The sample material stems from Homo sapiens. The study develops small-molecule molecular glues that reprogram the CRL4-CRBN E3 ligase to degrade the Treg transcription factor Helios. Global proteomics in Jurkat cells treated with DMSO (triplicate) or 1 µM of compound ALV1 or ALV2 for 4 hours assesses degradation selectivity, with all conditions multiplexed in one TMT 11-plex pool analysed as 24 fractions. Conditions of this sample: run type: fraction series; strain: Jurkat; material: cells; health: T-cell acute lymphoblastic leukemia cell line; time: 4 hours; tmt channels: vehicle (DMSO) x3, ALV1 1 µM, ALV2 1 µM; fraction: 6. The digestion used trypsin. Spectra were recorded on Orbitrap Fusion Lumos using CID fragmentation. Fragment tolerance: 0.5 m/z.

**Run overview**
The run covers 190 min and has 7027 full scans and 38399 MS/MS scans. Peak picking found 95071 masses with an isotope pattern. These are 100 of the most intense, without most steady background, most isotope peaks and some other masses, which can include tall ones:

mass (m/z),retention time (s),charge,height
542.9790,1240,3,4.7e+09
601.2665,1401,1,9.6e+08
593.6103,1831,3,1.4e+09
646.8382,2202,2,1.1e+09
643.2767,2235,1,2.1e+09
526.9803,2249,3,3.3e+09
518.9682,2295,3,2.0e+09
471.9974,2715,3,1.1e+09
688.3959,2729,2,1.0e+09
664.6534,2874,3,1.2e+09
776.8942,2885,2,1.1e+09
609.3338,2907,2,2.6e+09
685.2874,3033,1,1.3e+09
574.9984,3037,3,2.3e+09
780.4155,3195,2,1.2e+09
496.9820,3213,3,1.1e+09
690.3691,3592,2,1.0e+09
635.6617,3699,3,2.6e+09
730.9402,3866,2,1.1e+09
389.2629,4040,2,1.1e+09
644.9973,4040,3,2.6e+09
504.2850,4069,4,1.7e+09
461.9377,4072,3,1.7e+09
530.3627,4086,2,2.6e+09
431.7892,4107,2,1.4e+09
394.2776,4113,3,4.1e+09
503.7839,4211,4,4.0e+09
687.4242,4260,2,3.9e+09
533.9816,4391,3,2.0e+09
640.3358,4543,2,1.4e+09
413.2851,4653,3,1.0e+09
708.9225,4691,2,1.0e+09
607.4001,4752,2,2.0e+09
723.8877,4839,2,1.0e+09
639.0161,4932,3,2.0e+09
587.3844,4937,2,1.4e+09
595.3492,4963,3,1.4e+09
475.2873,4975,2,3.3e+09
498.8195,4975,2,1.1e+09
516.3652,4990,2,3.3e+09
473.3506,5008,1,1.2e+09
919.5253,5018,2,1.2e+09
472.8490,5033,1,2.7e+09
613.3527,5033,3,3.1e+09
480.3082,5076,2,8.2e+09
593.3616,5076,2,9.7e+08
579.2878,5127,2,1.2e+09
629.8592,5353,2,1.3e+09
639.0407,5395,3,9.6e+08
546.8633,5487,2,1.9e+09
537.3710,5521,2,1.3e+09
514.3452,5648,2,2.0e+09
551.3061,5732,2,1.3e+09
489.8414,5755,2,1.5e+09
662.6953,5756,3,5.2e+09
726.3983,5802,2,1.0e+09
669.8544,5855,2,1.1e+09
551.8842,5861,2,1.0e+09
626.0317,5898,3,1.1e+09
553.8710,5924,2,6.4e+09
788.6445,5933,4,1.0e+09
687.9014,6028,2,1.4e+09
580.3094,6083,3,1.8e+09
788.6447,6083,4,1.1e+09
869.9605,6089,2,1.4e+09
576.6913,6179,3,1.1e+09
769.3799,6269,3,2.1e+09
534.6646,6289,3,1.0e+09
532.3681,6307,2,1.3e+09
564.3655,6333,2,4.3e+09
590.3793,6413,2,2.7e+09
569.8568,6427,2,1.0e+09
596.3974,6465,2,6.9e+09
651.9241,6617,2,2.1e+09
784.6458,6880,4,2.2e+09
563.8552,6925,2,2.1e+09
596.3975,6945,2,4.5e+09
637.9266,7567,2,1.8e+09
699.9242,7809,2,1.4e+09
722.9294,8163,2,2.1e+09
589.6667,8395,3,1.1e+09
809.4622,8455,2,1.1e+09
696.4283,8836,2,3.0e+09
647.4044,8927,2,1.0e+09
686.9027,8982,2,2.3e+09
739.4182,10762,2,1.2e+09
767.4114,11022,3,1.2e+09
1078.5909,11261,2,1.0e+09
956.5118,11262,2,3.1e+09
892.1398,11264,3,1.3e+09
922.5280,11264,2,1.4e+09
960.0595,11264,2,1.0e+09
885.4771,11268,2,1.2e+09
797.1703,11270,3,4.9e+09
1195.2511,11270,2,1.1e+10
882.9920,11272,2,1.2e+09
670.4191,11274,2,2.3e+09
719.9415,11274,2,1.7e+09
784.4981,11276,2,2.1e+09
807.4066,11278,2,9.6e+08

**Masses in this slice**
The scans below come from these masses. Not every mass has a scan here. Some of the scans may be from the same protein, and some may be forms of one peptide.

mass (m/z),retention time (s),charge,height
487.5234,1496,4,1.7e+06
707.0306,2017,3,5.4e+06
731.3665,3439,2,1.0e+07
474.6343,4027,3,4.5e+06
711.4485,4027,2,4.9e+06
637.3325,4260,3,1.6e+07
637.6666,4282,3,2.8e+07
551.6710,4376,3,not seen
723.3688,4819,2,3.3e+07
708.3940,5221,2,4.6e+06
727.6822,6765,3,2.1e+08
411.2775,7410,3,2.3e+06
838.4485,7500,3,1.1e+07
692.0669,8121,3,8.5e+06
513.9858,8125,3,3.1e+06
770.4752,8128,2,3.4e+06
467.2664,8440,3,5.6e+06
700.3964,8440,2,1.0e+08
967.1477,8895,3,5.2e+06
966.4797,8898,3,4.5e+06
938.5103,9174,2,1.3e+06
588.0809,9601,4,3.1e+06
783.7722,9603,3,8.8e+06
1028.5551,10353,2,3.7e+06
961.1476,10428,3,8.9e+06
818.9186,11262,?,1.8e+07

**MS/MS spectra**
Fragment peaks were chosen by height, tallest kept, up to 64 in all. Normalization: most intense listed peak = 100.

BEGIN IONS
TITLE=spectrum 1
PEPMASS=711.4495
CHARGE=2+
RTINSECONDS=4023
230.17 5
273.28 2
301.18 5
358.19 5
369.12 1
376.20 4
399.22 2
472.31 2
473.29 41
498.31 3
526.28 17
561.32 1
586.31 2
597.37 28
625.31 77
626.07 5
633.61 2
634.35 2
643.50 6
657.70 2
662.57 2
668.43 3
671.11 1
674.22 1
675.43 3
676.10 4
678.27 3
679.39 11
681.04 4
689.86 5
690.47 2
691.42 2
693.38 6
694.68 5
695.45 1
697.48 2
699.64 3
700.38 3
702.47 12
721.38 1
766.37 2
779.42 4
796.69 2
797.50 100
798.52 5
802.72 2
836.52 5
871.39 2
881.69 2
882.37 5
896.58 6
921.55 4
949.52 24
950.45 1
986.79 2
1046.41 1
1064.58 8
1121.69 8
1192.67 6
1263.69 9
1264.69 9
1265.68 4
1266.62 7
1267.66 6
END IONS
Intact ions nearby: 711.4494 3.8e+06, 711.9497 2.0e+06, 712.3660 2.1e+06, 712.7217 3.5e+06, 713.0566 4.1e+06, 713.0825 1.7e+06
Peptide matches: {"[TMT6plex]-AGPAVPGGLPK[TMT6plex]": 0.99}
Annotated peaks: b1 301.18; y1 376.20; y2 473.29; a4 498.31; b4 526.28; y3 586.31; a5 597.37; b5 625.31; y4 643.50; y5 700.38; prec-H2O++ 702.47; b7 779.42; y6 797.50; y6 13C 798.52; b8 836.52; y7 896.58; a9 921.55; b9 949.52; b9 13C 950.45; y9 1064.58; y10 1121.69

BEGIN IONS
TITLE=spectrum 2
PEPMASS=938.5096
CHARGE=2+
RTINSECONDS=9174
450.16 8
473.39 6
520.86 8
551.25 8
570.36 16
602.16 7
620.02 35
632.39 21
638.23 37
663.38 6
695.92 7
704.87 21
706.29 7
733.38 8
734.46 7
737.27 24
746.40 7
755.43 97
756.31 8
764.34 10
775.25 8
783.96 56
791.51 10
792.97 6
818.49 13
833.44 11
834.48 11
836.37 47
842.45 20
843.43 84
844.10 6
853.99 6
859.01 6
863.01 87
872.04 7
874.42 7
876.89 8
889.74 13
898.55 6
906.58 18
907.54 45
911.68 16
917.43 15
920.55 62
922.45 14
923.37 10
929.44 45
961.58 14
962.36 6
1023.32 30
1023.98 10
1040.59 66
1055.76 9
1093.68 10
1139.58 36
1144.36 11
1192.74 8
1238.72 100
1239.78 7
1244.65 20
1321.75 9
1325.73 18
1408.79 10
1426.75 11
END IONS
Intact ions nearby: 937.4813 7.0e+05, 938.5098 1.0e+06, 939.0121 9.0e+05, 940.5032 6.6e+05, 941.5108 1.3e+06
Peptide matches: {"[TMT6plex]-TETAPLVVVVSTTGTGD": 0.90}
Annotated peaks: y5 450.16; y6 551.25; b4 632.39; y7 638.23; y8 737.27; y9 836.37; b6 842.45; y10-H2O 917.43; prec-H2O++ 929.44; b8 1040.59; b9 1139.58; b10 1238.72; b10 13C 1239.78; y13 1244.65; b11 1325.73; b12-H2O 1408.79; b12 1426.75

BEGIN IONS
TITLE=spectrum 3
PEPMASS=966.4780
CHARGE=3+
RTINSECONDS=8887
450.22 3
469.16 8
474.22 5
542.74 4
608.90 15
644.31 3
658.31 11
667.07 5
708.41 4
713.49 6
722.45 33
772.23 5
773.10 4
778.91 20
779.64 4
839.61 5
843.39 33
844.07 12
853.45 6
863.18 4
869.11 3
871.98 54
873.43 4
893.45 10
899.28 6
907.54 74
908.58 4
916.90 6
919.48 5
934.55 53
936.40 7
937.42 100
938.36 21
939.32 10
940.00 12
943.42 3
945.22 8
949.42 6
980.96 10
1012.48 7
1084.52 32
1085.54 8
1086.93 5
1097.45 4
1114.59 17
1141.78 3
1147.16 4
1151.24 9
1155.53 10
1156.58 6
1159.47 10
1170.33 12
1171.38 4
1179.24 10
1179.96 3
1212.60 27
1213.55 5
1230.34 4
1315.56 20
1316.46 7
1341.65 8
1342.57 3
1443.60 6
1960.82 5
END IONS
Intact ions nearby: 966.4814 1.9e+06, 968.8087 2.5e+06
Peptide matches: {"[TMT6plex]-HQC[Carbamidomethyl]EDIFGVQLEGAFPDTM[Oxidation]TK[TMT6plex]": 0.99}
Annotated peaks: b5++ 450.22; y6++ 469.16; y7++ 542.74; b8++ 608.90; b9++ 658.31; y4-NH3 708.41; b10++ 722.45; b11++ 778.91; b12++ 843.39; b13++ 871.98; b5 899.28; b14++ 907.54; y6-H2O 919.48; y15-H2O++ 934.55; y6 937.42; y6 13C 938.36; y15++ 943.42; b15++ 980.96; b6 1012.48; y7 1084.52; y7 13C 1085.54; b17++ 1086.93; y8 1155.53; y8 13C 1156.58; b7 1159.47; y9 1212.60; y9 13C 1213.55; b9 1315.56; b9 13C 1316.46; y10 1341.65; y10 13C 1342.57; b10 1443.60; b15 1960.82

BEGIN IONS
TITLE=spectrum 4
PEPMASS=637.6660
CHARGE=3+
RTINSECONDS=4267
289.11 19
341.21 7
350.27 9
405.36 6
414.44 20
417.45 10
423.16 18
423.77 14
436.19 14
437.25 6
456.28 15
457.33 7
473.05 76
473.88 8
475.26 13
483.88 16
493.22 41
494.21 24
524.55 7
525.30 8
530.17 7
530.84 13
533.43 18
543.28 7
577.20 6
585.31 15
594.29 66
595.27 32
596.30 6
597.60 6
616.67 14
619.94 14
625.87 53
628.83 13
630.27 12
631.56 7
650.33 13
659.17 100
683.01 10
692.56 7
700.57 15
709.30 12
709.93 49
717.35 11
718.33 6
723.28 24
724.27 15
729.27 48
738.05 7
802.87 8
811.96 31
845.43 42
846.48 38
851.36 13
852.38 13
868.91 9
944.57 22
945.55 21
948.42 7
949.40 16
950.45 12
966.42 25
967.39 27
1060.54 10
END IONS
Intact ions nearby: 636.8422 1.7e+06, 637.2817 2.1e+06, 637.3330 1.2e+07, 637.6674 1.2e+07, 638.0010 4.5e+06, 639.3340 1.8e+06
Peptide matches: {"[TMT6plex]-LISSSQVDQETGFNR with an M+1 precursor": 0.75, "[TMT6plex]-LISSSQ[Deamidated]VDQETGFNR": 0.25}
Annotated peaks for the first candidate: y2 289.11; y3 436.19; b2 456.28; b7++ 473.05; y8++ 483.88; y4 493.22; b3-H2O 525.30; b8++ 530.17; y9++ 533.43; b3 543.28; y5-NH3 577.20; b9-H2O++ 585.31; y5 594.29; y5 13C 595.27; b4 630.27; b10++ 659.17; b11-H2O++ 700.57; b11++ 709.30; b5 717.35; b5 13C 718.33; y6 723.28; b12++ 738.05; b6 845.43; y7 851.36; b14++ 868.91; b7 944.57; y8-H2O 948.42; y8-NH3 949.40; y8-NH3 13C 950.45; y8 966.42

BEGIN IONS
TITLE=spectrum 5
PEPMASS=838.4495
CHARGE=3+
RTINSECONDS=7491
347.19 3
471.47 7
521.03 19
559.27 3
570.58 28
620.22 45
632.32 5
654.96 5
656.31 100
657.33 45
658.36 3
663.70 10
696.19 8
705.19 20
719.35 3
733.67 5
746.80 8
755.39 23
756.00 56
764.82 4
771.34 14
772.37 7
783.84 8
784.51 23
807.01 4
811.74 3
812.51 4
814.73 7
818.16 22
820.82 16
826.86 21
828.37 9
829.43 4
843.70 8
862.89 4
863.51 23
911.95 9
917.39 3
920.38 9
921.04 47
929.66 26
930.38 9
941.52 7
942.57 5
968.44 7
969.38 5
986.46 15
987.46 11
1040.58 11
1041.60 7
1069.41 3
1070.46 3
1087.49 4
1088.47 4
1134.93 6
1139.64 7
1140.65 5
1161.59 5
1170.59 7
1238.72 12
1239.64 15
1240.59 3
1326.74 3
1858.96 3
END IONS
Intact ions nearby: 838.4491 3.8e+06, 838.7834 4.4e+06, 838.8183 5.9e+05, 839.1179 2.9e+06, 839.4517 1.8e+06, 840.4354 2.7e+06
Relative to scan 2, the neutral mass is about 637.32 Da heavier. The peaks in common include scan 2's b4, b8, b9 and b10. Shifted by that mass: that scan's y5 to 1087.49 (y11 here).
Peptide matches: {"[TMT6plex]-TETAPLVVVVSTTGTGDPPDTAR": 0.99}
Annotated peaks: y3 347.19; b8++ 521.03; y5 559.27; b9++ 570.58; b10++ or b17+++ 620.22; b4 632.32; y6 656.31; y6 13C 657.33; b11++ 663.70; b12-H2O++ 705.19; b13-H2O++ 755.39; y7 771.34; y7 13C 772.37; b14-H2O++ 783.84; y8 828.37; y8 13C 829.43; b15++ 843.70; b16-H2O++ 862.89; b17-H2O++ 920.38; b17++ 929.66; y10 986.46; y10 13C 987.46; b8 1040.58; b8 13C 1041.60; y11-H2O 1069.41; y11 1087.49; b9 1139.64; b9 13C 1140.65; b10 1238.72

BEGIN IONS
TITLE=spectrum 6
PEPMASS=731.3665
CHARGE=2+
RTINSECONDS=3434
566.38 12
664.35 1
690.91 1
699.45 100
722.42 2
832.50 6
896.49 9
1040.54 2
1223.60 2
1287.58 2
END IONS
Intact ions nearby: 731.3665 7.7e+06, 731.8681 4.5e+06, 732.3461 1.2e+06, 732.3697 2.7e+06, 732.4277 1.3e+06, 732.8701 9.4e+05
Peptide matches: {"[TMT6plex]-QM[Oxidation]LYDYVER": 0.90}
Annotated peaks: y4 566.38; y5-NH3 664.35; prec-H2O++ 722.42; b5 896.49; b8 1287.58

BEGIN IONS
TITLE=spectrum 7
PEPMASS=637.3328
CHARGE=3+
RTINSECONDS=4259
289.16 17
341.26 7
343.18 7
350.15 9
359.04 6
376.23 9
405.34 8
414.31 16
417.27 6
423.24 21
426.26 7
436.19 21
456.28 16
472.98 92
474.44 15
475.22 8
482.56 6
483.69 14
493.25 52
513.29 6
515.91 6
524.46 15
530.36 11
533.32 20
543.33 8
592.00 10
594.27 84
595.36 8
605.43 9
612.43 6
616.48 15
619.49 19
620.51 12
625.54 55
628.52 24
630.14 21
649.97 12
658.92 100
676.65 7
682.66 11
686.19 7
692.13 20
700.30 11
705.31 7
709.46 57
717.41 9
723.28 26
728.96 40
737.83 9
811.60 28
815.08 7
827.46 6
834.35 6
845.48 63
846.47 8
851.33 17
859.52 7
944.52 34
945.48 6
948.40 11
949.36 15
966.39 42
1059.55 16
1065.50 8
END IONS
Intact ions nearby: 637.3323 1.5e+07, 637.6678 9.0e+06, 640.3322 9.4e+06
Peptide matches: {"[TMT6plex]-LISSSQVDQETGFNR": 0.99}
Annotated peaks: y2 289.16; b1 343.18; y7-H2O++ 417.27; y7++ 426.26; y3 436.19; b2 456.28; b7++ 472.98; y8++ 483.69; y4 493.25; b8++ 530.36; y9++ 533.32; b3 543.33; y5 594.27; y5 13C 595.36; b4-H2O 612.43; b10-H2O++ 649.97; b10++ 658.92; y6-H2O 705.31; b11++ 709.46; b5 717.41; y6 723.28; b12-H2O++ 728.96; b12++ 737.83; b13++ 811.60; b6-H2O 827.46; y7-NH3 834.35; b6 845.48; b6 13C 846.47; y7 851.33; b14-H2O++ 859.52; b7 944.52; b7 13C 945.48; y8-H2O 948.40; y8-NH3 949.36; y8 966.39; b8 1059.55; y9 1065.50

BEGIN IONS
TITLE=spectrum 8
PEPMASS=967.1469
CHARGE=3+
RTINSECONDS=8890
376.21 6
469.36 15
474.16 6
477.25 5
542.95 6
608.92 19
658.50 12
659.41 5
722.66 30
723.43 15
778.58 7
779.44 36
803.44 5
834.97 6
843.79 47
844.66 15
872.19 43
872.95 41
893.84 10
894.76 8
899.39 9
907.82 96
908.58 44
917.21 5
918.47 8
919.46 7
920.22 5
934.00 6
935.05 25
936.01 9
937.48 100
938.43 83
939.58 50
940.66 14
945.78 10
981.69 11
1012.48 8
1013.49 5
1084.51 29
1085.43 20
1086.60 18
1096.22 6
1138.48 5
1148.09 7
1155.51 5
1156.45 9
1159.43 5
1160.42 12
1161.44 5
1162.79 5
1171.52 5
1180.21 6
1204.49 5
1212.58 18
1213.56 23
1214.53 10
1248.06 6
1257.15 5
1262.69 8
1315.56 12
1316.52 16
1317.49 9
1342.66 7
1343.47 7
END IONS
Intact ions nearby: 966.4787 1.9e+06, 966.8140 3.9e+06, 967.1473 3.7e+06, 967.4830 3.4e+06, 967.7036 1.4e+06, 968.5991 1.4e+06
Peptide matches: {"[TMT6plex]-HQC[Carbamidomethyl]EDIFGVQLEGAFPDTM[Oxidation]TK[TMT6plex] with an M+2 precursor": 0.80, "[TMT6plex]-HQC[Carbamidomethyl]EDIFGVQ[Deamidated]LEGAFPDTM[Oxidation]TK[TMT6plex] with an M+1 precursor": 0.15}
Annotated peaks for the first candidate: y1 376.21; y6++ 469.36; y7++ 542.95; b8++ 608.92; b9++ 658.50; b10++ 722.66; b12++ 843.79; b13++ 872.19; b5 899.39; b14++ 907.82; y6 937.48; b6 1012.48; b6 13C 1013.49; y7 1084.51; y7 13C 1085.43; y8-NH3 1138.48; y8 1155.51; b7 1159.43; y9 1212.58; y20-H2O++ 1257.15; b9 1315.56

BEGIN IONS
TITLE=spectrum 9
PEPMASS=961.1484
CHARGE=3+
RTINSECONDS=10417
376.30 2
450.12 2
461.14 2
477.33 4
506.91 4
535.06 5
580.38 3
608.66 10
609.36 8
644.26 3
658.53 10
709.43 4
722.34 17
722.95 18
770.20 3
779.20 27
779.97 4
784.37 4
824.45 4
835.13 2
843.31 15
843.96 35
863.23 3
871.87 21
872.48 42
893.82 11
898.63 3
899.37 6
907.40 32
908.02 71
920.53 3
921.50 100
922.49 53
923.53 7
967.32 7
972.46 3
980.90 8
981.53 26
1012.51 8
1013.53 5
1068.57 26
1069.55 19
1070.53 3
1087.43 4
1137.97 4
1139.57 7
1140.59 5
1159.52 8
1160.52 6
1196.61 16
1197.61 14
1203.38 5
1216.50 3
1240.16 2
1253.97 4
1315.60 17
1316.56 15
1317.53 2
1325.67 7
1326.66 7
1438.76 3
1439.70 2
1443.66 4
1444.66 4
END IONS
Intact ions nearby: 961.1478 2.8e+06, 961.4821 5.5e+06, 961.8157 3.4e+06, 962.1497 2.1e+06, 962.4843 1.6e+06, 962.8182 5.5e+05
Against scan 3, the neutral mass is about 15.99 Da lighter. Recurring here: that scan's b9++, b10, b10++, b11++, b12++, b13++, b14++ and b15++. Moved by the same mass: that scan's y6 to 921.50, y7 to 1068.57, y8 to 1139.57, y9 to 1196.61, y10 to 1325.67.
Peptide matches: {"[TMT6plex]-HQC[Carbamidomethyl]EDIFGVQLEGAFPDTMTK[TMT6plex]": 0.99}
Annotated peaks: y1 376.30; b6++ 506.91; b7++ 580.38; b8++ 608.66; b9++ 658.53; y4 709.43; b10++ 722.34; b11++ 779.20; b4 784.37; y5 824.45; b12++ 843.31; b13++ 871.87; b5 899.37; b14++ 907.40; y6 921.50; y6 13C 922.49; b15++ 980.90; b6 1012.51; b6 13C 1013.53; y7 1068.57; y7 13C 1069.55; y8 1139.57; y8 13C 1140.59; b7 1159.52; b7 13C 1160.52; y9 1196.61; y9 13C 1197.61; b8 1216.50; b9 1315.60; b9 13C 1316.56; y10 1325.67; y11 1438.76; y11 13C 1439.70; b10 1443.66; b10 13C 1444.66

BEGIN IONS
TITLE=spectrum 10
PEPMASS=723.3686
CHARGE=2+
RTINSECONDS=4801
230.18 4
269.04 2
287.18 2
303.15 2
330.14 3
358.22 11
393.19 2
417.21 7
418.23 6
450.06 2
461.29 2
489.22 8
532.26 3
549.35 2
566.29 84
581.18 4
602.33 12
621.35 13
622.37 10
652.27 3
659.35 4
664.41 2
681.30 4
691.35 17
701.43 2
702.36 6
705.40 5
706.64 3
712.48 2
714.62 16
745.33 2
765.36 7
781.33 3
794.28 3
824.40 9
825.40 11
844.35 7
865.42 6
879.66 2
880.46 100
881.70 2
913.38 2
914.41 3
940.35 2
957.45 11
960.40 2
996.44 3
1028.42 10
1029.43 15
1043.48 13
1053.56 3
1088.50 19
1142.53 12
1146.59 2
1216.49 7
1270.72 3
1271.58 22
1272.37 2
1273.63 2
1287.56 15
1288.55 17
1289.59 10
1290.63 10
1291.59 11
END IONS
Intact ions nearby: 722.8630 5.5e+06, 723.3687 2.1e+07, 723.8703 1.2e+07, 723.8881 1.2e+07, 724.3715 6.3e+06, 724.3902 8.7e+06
Compared with scan 6, the neutral mass is about 16.00 Da lighter. Shared peaks include scan 6's y4. Shifted by that mass: that scan's b5 to 880.46, b8 to 1271.58.
Peptide matches: {"[TMT6plex]-QMLYDYVER": 0.99}
Annotated peaks: y2-NH3 287.18; a1 330.14; b1 358.22; a2 461.29; b2 489.22; y4-NH3 549.35; y4 566.29; b3 602.33; y5-NH3 664.41; y5 681.30; prec-H2O++ 714.62; b4 765.36; y6 844.35; b5 880.46; y7 957.45; b6 1043.48; y8 1088.50; b7 1142.53; b8 1271.58

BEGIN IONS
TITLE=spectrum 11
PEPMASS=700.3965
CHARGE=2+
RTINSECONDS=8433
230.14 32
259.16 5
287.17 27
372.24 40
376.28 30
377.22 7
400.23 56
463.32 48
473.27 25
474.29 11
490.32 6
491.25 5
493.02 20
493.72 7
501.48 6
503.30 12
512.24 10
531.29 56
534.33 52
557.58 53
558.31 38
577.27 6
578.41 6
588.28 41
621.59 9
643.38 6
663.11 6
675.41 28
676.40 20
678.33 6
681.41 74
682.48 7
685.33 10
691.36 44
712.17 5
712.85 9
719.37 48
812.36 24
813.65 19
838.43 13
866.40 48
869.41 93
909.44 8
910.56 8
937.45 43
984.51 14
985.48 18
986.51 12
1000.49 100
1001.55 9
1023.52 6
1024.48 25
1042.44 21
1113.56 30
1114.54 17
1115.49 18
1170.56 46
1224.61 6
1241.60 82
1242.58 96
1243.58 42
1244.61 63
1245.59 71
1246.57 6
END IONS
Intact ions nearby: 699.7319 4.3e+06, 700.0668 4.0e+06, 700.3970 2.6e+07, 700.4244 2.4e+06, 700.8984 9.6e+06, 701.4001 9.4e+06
Peptide matches: {"[TMT6plex]-GIMGMFASK[TMT6plex]": 0.99}
Annotated peaks: a1 259.16; b1 287.17; a2 372.24; y1 376.28; y1 13C 377.22; b2 400.23; y2 463.32; a3 503.30; b3 531.29; y3 534.33; y8++ 557.58; b4 588.28; y4 681.41; y4 13C 682.48; prec-H2O++ 691.36; b5 719.37; y5 812.36; a6 838.43; b6 866.40; y6 869.41; a7 909.44; b7 937.45; y7 1000.49; y7 13C 1001.55; b8 1024.48; y8 1113.56; y8 13C 1114.54

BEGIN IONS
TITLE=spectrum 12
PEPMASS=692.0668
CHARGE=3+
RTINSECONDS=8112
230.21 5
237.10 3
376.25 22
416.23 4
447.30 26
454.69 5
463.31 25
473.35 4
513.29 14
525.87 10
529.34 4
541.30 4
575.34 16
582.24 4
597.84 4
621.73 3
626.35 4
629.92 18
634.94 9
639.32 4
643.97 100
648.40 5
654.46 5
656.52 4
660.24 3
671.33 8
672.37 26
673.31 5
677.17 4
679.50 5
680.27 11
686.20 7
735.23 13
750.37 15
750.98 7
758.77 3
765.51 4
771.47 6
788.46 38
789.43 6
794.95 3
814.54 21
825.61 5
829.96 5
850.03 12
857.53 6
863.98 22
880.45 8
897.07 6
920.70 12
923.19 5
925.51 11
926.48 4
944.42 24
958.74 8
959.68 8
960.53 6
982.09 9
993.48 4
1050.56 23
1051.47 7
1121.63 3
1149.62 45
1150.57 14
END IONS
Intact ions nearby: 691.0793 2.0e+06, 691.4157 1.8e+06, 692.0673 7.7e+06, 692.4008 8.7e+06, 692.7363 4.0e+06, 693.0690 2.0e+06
Peptide matches: {"[TMT6plex]-WLSYTLGVHVNQAK[TMT6plex]": 0.99}
Annotated peaks: y1 376.25; b1 416.23; y2 447.30; y6++ 463.31; y7++ 513.29; b7++ 525.87; b2 529.34; y8++ 541.30; y3 575.34; y9++ 597.84; b9-H2O++ 634.94; b9++ 643.97; y10++ 648.40; y4-H2O 671.33; y4-NH3 672.37; y4-NH3 13C 673.31; b11++ 750.37; y5-NH3 771.47; y5 788.46; y5 13C 789.43; b12++ 814.54; y13++ 829.96; b13++ 850.03; b5 880.45; y6 925.51; y6 13C 926.48; b6 993.48; b7 1050.56; b7 13C 1051.47; b8 1149.62; b8 13C 1150.57

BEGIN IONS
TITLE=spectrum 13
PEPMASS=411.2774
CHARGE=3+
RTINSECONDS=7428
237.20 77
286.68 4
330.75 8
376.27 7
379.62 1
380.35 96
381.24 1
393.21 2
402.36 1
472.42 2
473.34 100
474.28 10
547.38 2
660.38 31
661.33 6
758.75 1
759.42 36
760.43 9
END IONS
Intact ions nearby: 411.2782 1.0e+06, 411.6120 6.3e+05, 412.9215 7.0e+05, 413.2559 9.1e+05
Peptide matches: {"[TMT6plex]-AVFLVPK[TMT6plex]": 0.98}
Annotated peaks: y2++ 237.20; y3++ 286.68; b4++ 330.75; y1 376.27; b5++ 380.35; y2 473.34; y2 13C 474.28; b3 547.38; b4 660.38; b4 13C 661.33; b5 759.42; b5 13C 760.43

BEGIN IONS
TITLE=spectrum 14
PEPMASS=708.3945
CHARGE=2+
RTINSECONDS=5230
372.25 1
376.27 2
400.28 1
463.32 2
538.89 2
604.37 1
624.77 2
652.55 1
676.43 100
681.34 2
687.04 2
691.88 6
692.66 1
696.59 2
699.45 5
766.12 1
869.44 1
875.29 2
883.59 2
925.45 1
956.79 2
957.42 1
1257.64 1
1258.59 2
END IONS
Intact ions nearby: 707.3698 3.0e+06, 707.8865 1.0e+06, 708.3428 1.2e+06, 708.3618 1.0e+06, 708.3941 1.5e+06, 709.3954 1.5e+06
Relative to scan 11, this peptide measures about 16.00 Da heavier. The peaks in common include that scan's b2, y1 and y2. Shifted by that mass: scan 11's b4 to 604.37.
Peptide matches: {"[TMT6plex]-GIM[Oxidation]GMFASK[TMT6plex]": 0.90}
Annotated peaks: y1 376.27; b2 400.28; y2 463.32; b4 604.37; prec-H2O++ 699.45

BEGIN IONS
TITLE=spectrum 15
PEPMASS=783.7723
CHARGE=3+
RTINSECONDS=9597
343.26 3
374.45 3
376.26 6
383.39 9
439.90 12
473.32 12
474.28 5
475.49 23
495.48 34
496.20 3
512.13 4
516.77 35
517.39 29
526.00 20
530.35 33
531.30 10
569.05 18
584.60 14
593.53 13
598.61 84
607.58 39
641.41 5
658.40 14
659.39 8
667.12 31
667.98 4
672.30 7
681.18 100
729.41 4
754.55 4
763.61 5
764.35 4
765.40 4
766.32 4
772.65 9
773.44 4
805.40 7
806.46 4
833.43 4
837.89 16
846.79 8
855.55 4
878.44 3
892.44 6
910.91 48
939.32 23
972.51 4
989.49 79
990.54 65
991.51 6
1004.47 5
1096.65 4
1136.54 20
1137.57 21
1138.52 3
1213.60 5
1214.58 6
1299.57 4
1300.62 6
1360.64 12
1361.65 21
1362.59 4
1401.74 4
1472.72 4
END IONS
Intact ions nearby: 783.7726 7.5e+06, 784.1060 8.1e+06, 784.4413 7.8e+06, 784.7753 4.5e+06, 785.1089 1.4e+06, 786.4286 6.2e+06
Peptide matches: {"[TMT6plex]-IPTSHLATYFPSFQGPK[TMT6plex]": 0.99}
Annotated peaks: b1 343.26; y1 376.26; b5++ 383.39; b6++ 439.90; y2 473.32; y2 13C 474.28; b7++ 475.49; y7++ 495.48; b8-H2O++ 516.77; b8++ 526.00; y3 530.35; y3 13C 531.30; y8++ 569.05; b9-H2O++ 598.61; b9++ 607.58; y4 658.40; y4 13C 659.39; b10++ 681.18; b11++ 729.41; b12++ 772.65; y5 805.40; y5 13C 806.46; b13-H2O++ or b13-NH3++ 837.89; b13++ 846.79; b6 878.44; y6 892.44; b14++ 910.91; b15++ 939.32; y7-NH3 972.51; y7 989.49; y8 1136.54; b9 1213.60; y9 1299.57; b10 1360.64

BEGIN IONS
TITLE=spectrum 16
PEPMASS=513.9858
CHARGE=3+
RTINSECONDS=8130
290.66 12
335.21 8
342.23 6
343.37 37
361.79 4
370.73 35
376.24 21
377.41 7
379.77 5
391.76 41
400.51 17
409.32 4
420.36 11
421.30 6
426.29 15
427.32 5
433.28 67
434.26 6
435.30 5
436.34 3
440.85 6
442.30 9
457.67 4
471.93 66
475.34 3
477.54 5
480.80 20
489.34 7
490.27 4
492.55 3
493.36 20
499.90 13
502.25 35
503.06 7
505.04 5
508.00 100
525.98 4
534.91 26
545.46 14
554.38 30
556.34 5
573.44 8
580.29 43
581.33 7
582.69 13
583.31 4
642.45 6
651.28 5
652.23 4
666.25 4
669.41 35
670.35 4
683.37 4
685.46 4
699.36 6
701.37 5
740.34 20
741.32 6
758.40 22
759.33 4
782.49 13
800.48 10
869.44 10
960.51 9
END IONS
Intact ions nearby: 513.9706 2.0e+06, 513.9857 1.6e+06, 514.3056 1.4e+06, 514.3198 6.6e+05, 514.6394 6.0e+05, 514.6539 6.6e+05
Peptide matches: {"[TMT6plex]-VINLIGQTPISR": 0.99}
Annotated peaks: y7++ 379.77; b5++ 391.76; b6++ 420.36; b2 442.30; y4 471.93; prec-H2O+++ 508.00; b8++ 534.91; y5 573.44; b4 669.41; b4 13C 670.35; y6 701.37; y7-H2O 740.34; y7-H2O 13C 741.32; y7 758.40; y7 13C 759.33; b5 782.49

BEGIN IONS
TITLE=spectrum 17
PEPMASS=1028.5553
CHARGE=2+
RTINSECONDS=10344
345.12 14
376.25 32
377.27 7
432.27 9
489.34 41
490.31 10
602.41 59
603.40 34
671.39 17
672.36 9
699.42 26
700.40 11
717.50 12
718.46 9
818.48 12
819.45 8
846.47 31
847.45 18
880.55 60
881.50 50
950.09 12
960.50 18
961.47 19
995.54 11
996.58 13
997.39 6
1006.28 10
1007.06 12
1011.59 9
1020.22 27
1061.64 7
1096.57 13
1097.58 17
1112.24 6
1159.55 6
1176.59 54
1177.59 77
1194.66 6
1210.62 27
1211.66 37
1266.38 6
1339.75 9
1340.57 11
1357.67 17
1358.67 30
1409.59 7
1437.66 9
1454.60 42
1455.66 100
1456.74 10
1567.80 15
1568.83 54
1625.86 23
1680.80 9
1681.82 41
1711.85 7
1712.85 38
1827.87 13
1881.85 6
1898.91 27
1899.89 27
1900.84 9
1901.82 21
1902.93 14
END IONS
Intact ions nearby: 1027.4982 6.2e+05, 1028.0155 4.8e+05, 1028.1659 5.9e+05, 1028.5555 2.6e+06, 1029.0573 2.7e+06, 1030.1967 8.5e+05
Peptide matches: {"[TMT6plex]-DSGPLFNTDYDILK[TMT6plex]": 0.99}
Annotated peaks: b1 345.12; y1 376.25; y1 13C 377.27; b2 432.27; y2 489.34; y2 13C 490.31; y3 602.41; a5 671.39; b5 699.42; y4 717.50; a6 818.48; b6 846.47; b6 13C 847.45; y5 880.55; b7 960.50; y6 995.54; b8 1061.64; y7 1096.57; b9-NH3 1159.55; b9 1176.59; y8 1210.62; y9-H2O or b10 1339.75; y9 1357.67; b11-NH3 1437.66; b11 1454.60; y11 or b12 1567.80; b13 1680.80; y13 1711.85

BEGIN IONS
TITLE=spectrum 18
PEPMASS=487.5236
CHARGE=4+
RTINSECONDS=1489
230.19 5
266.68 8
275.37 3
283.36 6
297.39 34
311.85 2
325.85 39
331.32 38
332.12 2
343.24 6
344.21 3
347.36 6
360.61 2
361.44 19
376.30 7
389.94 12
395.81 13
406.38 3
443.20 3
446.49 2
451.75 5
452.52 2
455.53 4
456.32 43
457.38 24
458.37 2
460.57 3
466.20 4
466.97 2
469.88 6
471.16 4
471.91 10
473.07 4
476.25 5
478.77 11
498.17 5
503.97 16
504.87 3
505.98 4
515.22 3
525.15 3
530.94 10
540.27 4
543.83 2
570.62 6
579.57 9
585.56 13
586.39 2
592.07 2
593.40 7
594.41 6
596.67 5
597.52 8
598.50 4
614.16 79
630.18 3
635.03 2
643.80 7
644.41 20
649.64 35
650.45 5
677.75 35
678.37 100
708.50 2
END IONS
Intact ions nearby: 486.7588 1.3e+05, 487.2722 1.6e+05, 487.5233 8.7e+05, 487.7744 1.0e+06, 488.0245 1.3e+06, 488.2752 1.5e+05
Peptide matches: {"[TMT6plex]-IIHGAGYSEEERK[TMT6plex]": 0.99}
Annotated peaks: b3++ 297.39; b4++ 325.85; y3++ 331.32; b1 343.24; b5++ 361.44; y1 376.30; b6++ 389.94; y4++ 395.81; b2 456.32; y6++ 503.97; b9++ 579.57; y7++ 585.56; b3 593.40; y8++ 614.16; y9++ 649.64; y10++ 677.75

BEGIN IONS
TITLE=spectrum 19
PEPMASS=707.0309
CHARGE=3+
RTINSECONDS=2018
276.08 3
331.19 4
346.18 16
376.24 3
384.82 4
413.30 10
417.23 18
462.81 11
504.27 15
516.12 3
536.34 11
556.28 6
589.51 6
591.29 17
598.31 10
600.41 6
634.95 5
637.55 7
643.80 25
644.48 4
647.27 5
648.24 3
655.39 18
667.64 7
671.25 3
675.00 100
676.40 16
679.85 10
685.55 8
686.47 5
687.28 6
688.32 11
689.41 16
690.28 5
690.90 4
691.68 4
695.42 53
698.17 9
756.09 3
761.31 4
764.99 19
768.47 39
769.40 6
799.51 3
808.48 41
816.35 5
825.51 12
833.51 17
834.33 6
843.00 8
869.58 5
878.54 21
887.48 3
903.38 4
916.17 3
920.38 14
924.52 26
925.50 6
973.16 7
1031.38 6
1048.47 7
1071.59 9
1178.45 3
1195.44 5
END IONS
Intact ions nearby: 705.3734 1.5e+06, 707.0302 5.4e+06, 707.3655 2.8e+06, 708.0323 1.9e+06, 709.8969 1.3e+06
Peptide matches: {"[TMT6plex]-TPQVIGVM[Oxidation]QSQNSSAGNR": 0.99}
Annotated peaks: b1 331.19; y3 346.18; b6++ 413.30; y4 417.23; b7++ 462.81; y5 504.27; b8++ 536.34; b3 556.28; y6 591.29; y11++ 598.31; b9++ 600.41; b10-H2O++ 634.95; b10++ 643.80; b4 655.39; y13++ 676.40; y7-H2O 687.28; y7-NH3 688.32; b12++ 764.99; b5 768.47; b5 13C 769.40; b13-H2O++ 799.51; b13++ 808.48; y8-NH3 816.35; b6 825.51; y8 833.51; y8 13C 834.33; b14-H2O++ 843.00; b15-H2O++ 878.54; b15++ 887.48; y9-NH3 903.38; y9 920.38; b7 924.52; b7 13C 925.50; b17++ 973.16; y10 1048.47; b8 1071.59; y11-NH3 1178.45; y11 1195.44

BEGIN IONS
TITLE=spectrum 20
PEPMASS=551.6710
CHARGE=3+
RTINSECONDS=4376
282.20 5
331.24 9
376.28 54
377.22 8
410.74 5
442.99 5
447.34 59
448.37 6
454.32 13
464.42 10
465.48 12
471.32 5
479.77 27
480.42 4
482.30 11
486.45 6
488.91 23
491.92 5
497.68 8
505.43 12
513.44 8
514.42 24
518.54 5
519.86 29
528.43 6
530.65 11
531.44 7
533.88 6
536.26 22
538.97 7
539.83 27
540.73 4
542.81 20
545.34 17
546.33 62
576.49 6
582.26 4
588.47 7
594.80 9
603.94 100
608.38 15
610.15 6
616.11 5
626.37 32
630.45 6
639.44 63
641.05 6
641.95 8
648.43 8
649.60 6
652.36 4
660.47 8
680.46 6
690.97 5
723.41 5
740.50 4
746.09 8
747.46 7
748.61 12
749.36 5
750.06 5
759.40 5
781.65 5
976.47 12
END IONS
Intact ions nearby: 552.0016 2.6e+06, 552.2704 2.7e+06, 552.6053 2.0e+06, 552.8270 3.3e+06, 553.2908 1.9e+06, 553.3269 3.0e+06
Peptide matches: {"[TMT6plex]-TPPTPPSSIVAK[TMT6plex]": 0.99}
Annotated peaks: b1 331.24; y1 376.28; y1 13C 377.22; b6++ 410.74; y2 447.34; y2 13C 448.37; b7++ 454.32; b8-H2O++ 488.91; b8++ 497.68; y8-H2O++ 505.43; y8++ 514.42; y3 546.33; b10-H2O++ 594.80; b10++ 603.94; b4-H2O 608.38; b4 626.37; b11++ 639.44; b5 723.41

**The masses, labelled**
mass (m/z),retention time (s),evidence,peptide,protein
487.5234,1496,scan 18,[TMT6plex]-IIHGAGYSEEERK[TMT6plex],GNA15
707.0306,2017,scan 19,[TMT6plex]-TPQVIGVM[Oxidation]QSQNSSAGNR,CPSF4
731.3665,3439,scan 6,[TMT6plex]-QM[Oxidation]LYDYVER,POLD3
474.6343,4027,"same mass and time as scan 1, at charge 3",[TMT6plex]-AGPAVPGGLPK[TMT6plex],ABTB3
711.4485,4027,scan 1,[TMT6plex]-AGPAVPGGLPK[TMT6plex],ABTB3
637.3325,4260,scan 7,[TMT6plex]-LISSSQVDQETGFNR,PJA2
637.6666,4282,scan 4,[TMT6plex]-LISSSQVDQETGFNR with an M+1 precursor (uncertain),PJA2
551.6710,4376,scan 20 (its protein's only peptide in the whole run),[TMT6plex]-TPPTPPSSIVAK[TMT6plex],PHF12 (rests on one peptide)
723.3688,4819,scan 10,[TMT6plex]-QMLYDYVER,POLD3
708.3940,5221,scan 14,[TMT6plex]-GIM[Oxidation]GMFASK[TMT6plex],POLD3
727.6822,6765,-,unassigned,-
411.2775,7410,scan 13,[TMT6plex]-AVFLVPK[TMT6plex],RAB3GAP2
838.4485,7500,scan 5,[TMT6plex]-TETAPLVVVVSTTGTGDPPDTAR,MTRR
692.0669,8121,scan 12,[TMT6plex]-WLSYTLGVHVNQAK[TMT6plex],POLD3
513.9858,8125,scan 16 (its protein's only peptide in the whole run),[TMT6plex]-VINLIGQTPISR,ASB8 (rests on one peptide)
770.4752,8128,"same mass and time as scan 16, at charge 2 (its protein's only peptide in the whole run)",[TMT6plex]-VINLIGQTPISR,ASB8 (rests on one peptide)
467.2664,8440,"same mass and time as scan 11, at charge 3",[TMT6plex]-GIMGMFASK[TMT6plex],POLD3
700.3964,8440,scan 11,[TMT6plex]-GIMGMFASK[TMT6plex],POLD3
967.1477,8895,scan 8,[TMT6plex]-HQC[Carbamidomethyl]EDIFGVQLEGAFPDTM[Oxidation]TK[TMT6plex] with an M+2 precursor (uncertain),DUS3L
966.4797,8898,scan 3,[TMT6plex]-HQC[Carbamidomethyl]EDIFGVQLEGAFPDTM[Oxidation]TK[TMT6plex],DUS3L
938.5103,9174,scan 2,[TMT6plex]-TETAPLVVVVSTTGTGD,MTRR
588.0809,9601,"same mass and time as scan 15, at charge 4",[TMT6plex]-IPTSHLATYFPSFQGPK[TMT6plex],GNA15
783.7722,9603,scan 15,[TMT6plex]-IPTSHLATYFPSFQGPK[TMT6plex],GNA15
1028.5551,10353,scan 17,[TMT6plex]-DSGPLFNTDYDILK[TMT6plex],POLD3
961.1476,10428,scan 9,[TMT6plex]-HQC[Carbamidomethyl]EDIFGVQLEGAFPDTMTK[TMT6plex],DUS3L
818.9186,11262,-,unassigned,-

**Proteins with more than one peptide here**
- Scans 2 and 5: 2 peptides of Methionine synthase reductase (MTRR, Q9UBK8). These scans cover residues 48-70 of its 698 residues.
- Scans 6, 10, 11, 12, 14 and 17: 4 peptides of DNA polymerase delta subunit 3 (POLD3, Q15054). These scans cover residues 25-47, 110-123 and 191-199 of its 466 residues.
- Scans 15 and 18: 2 peptides of Guanine nucleotide-binding protein subunit alpha-15 (GNA15, P30679). These scans cover residues 64-76 and 286-302 of its 374 residues.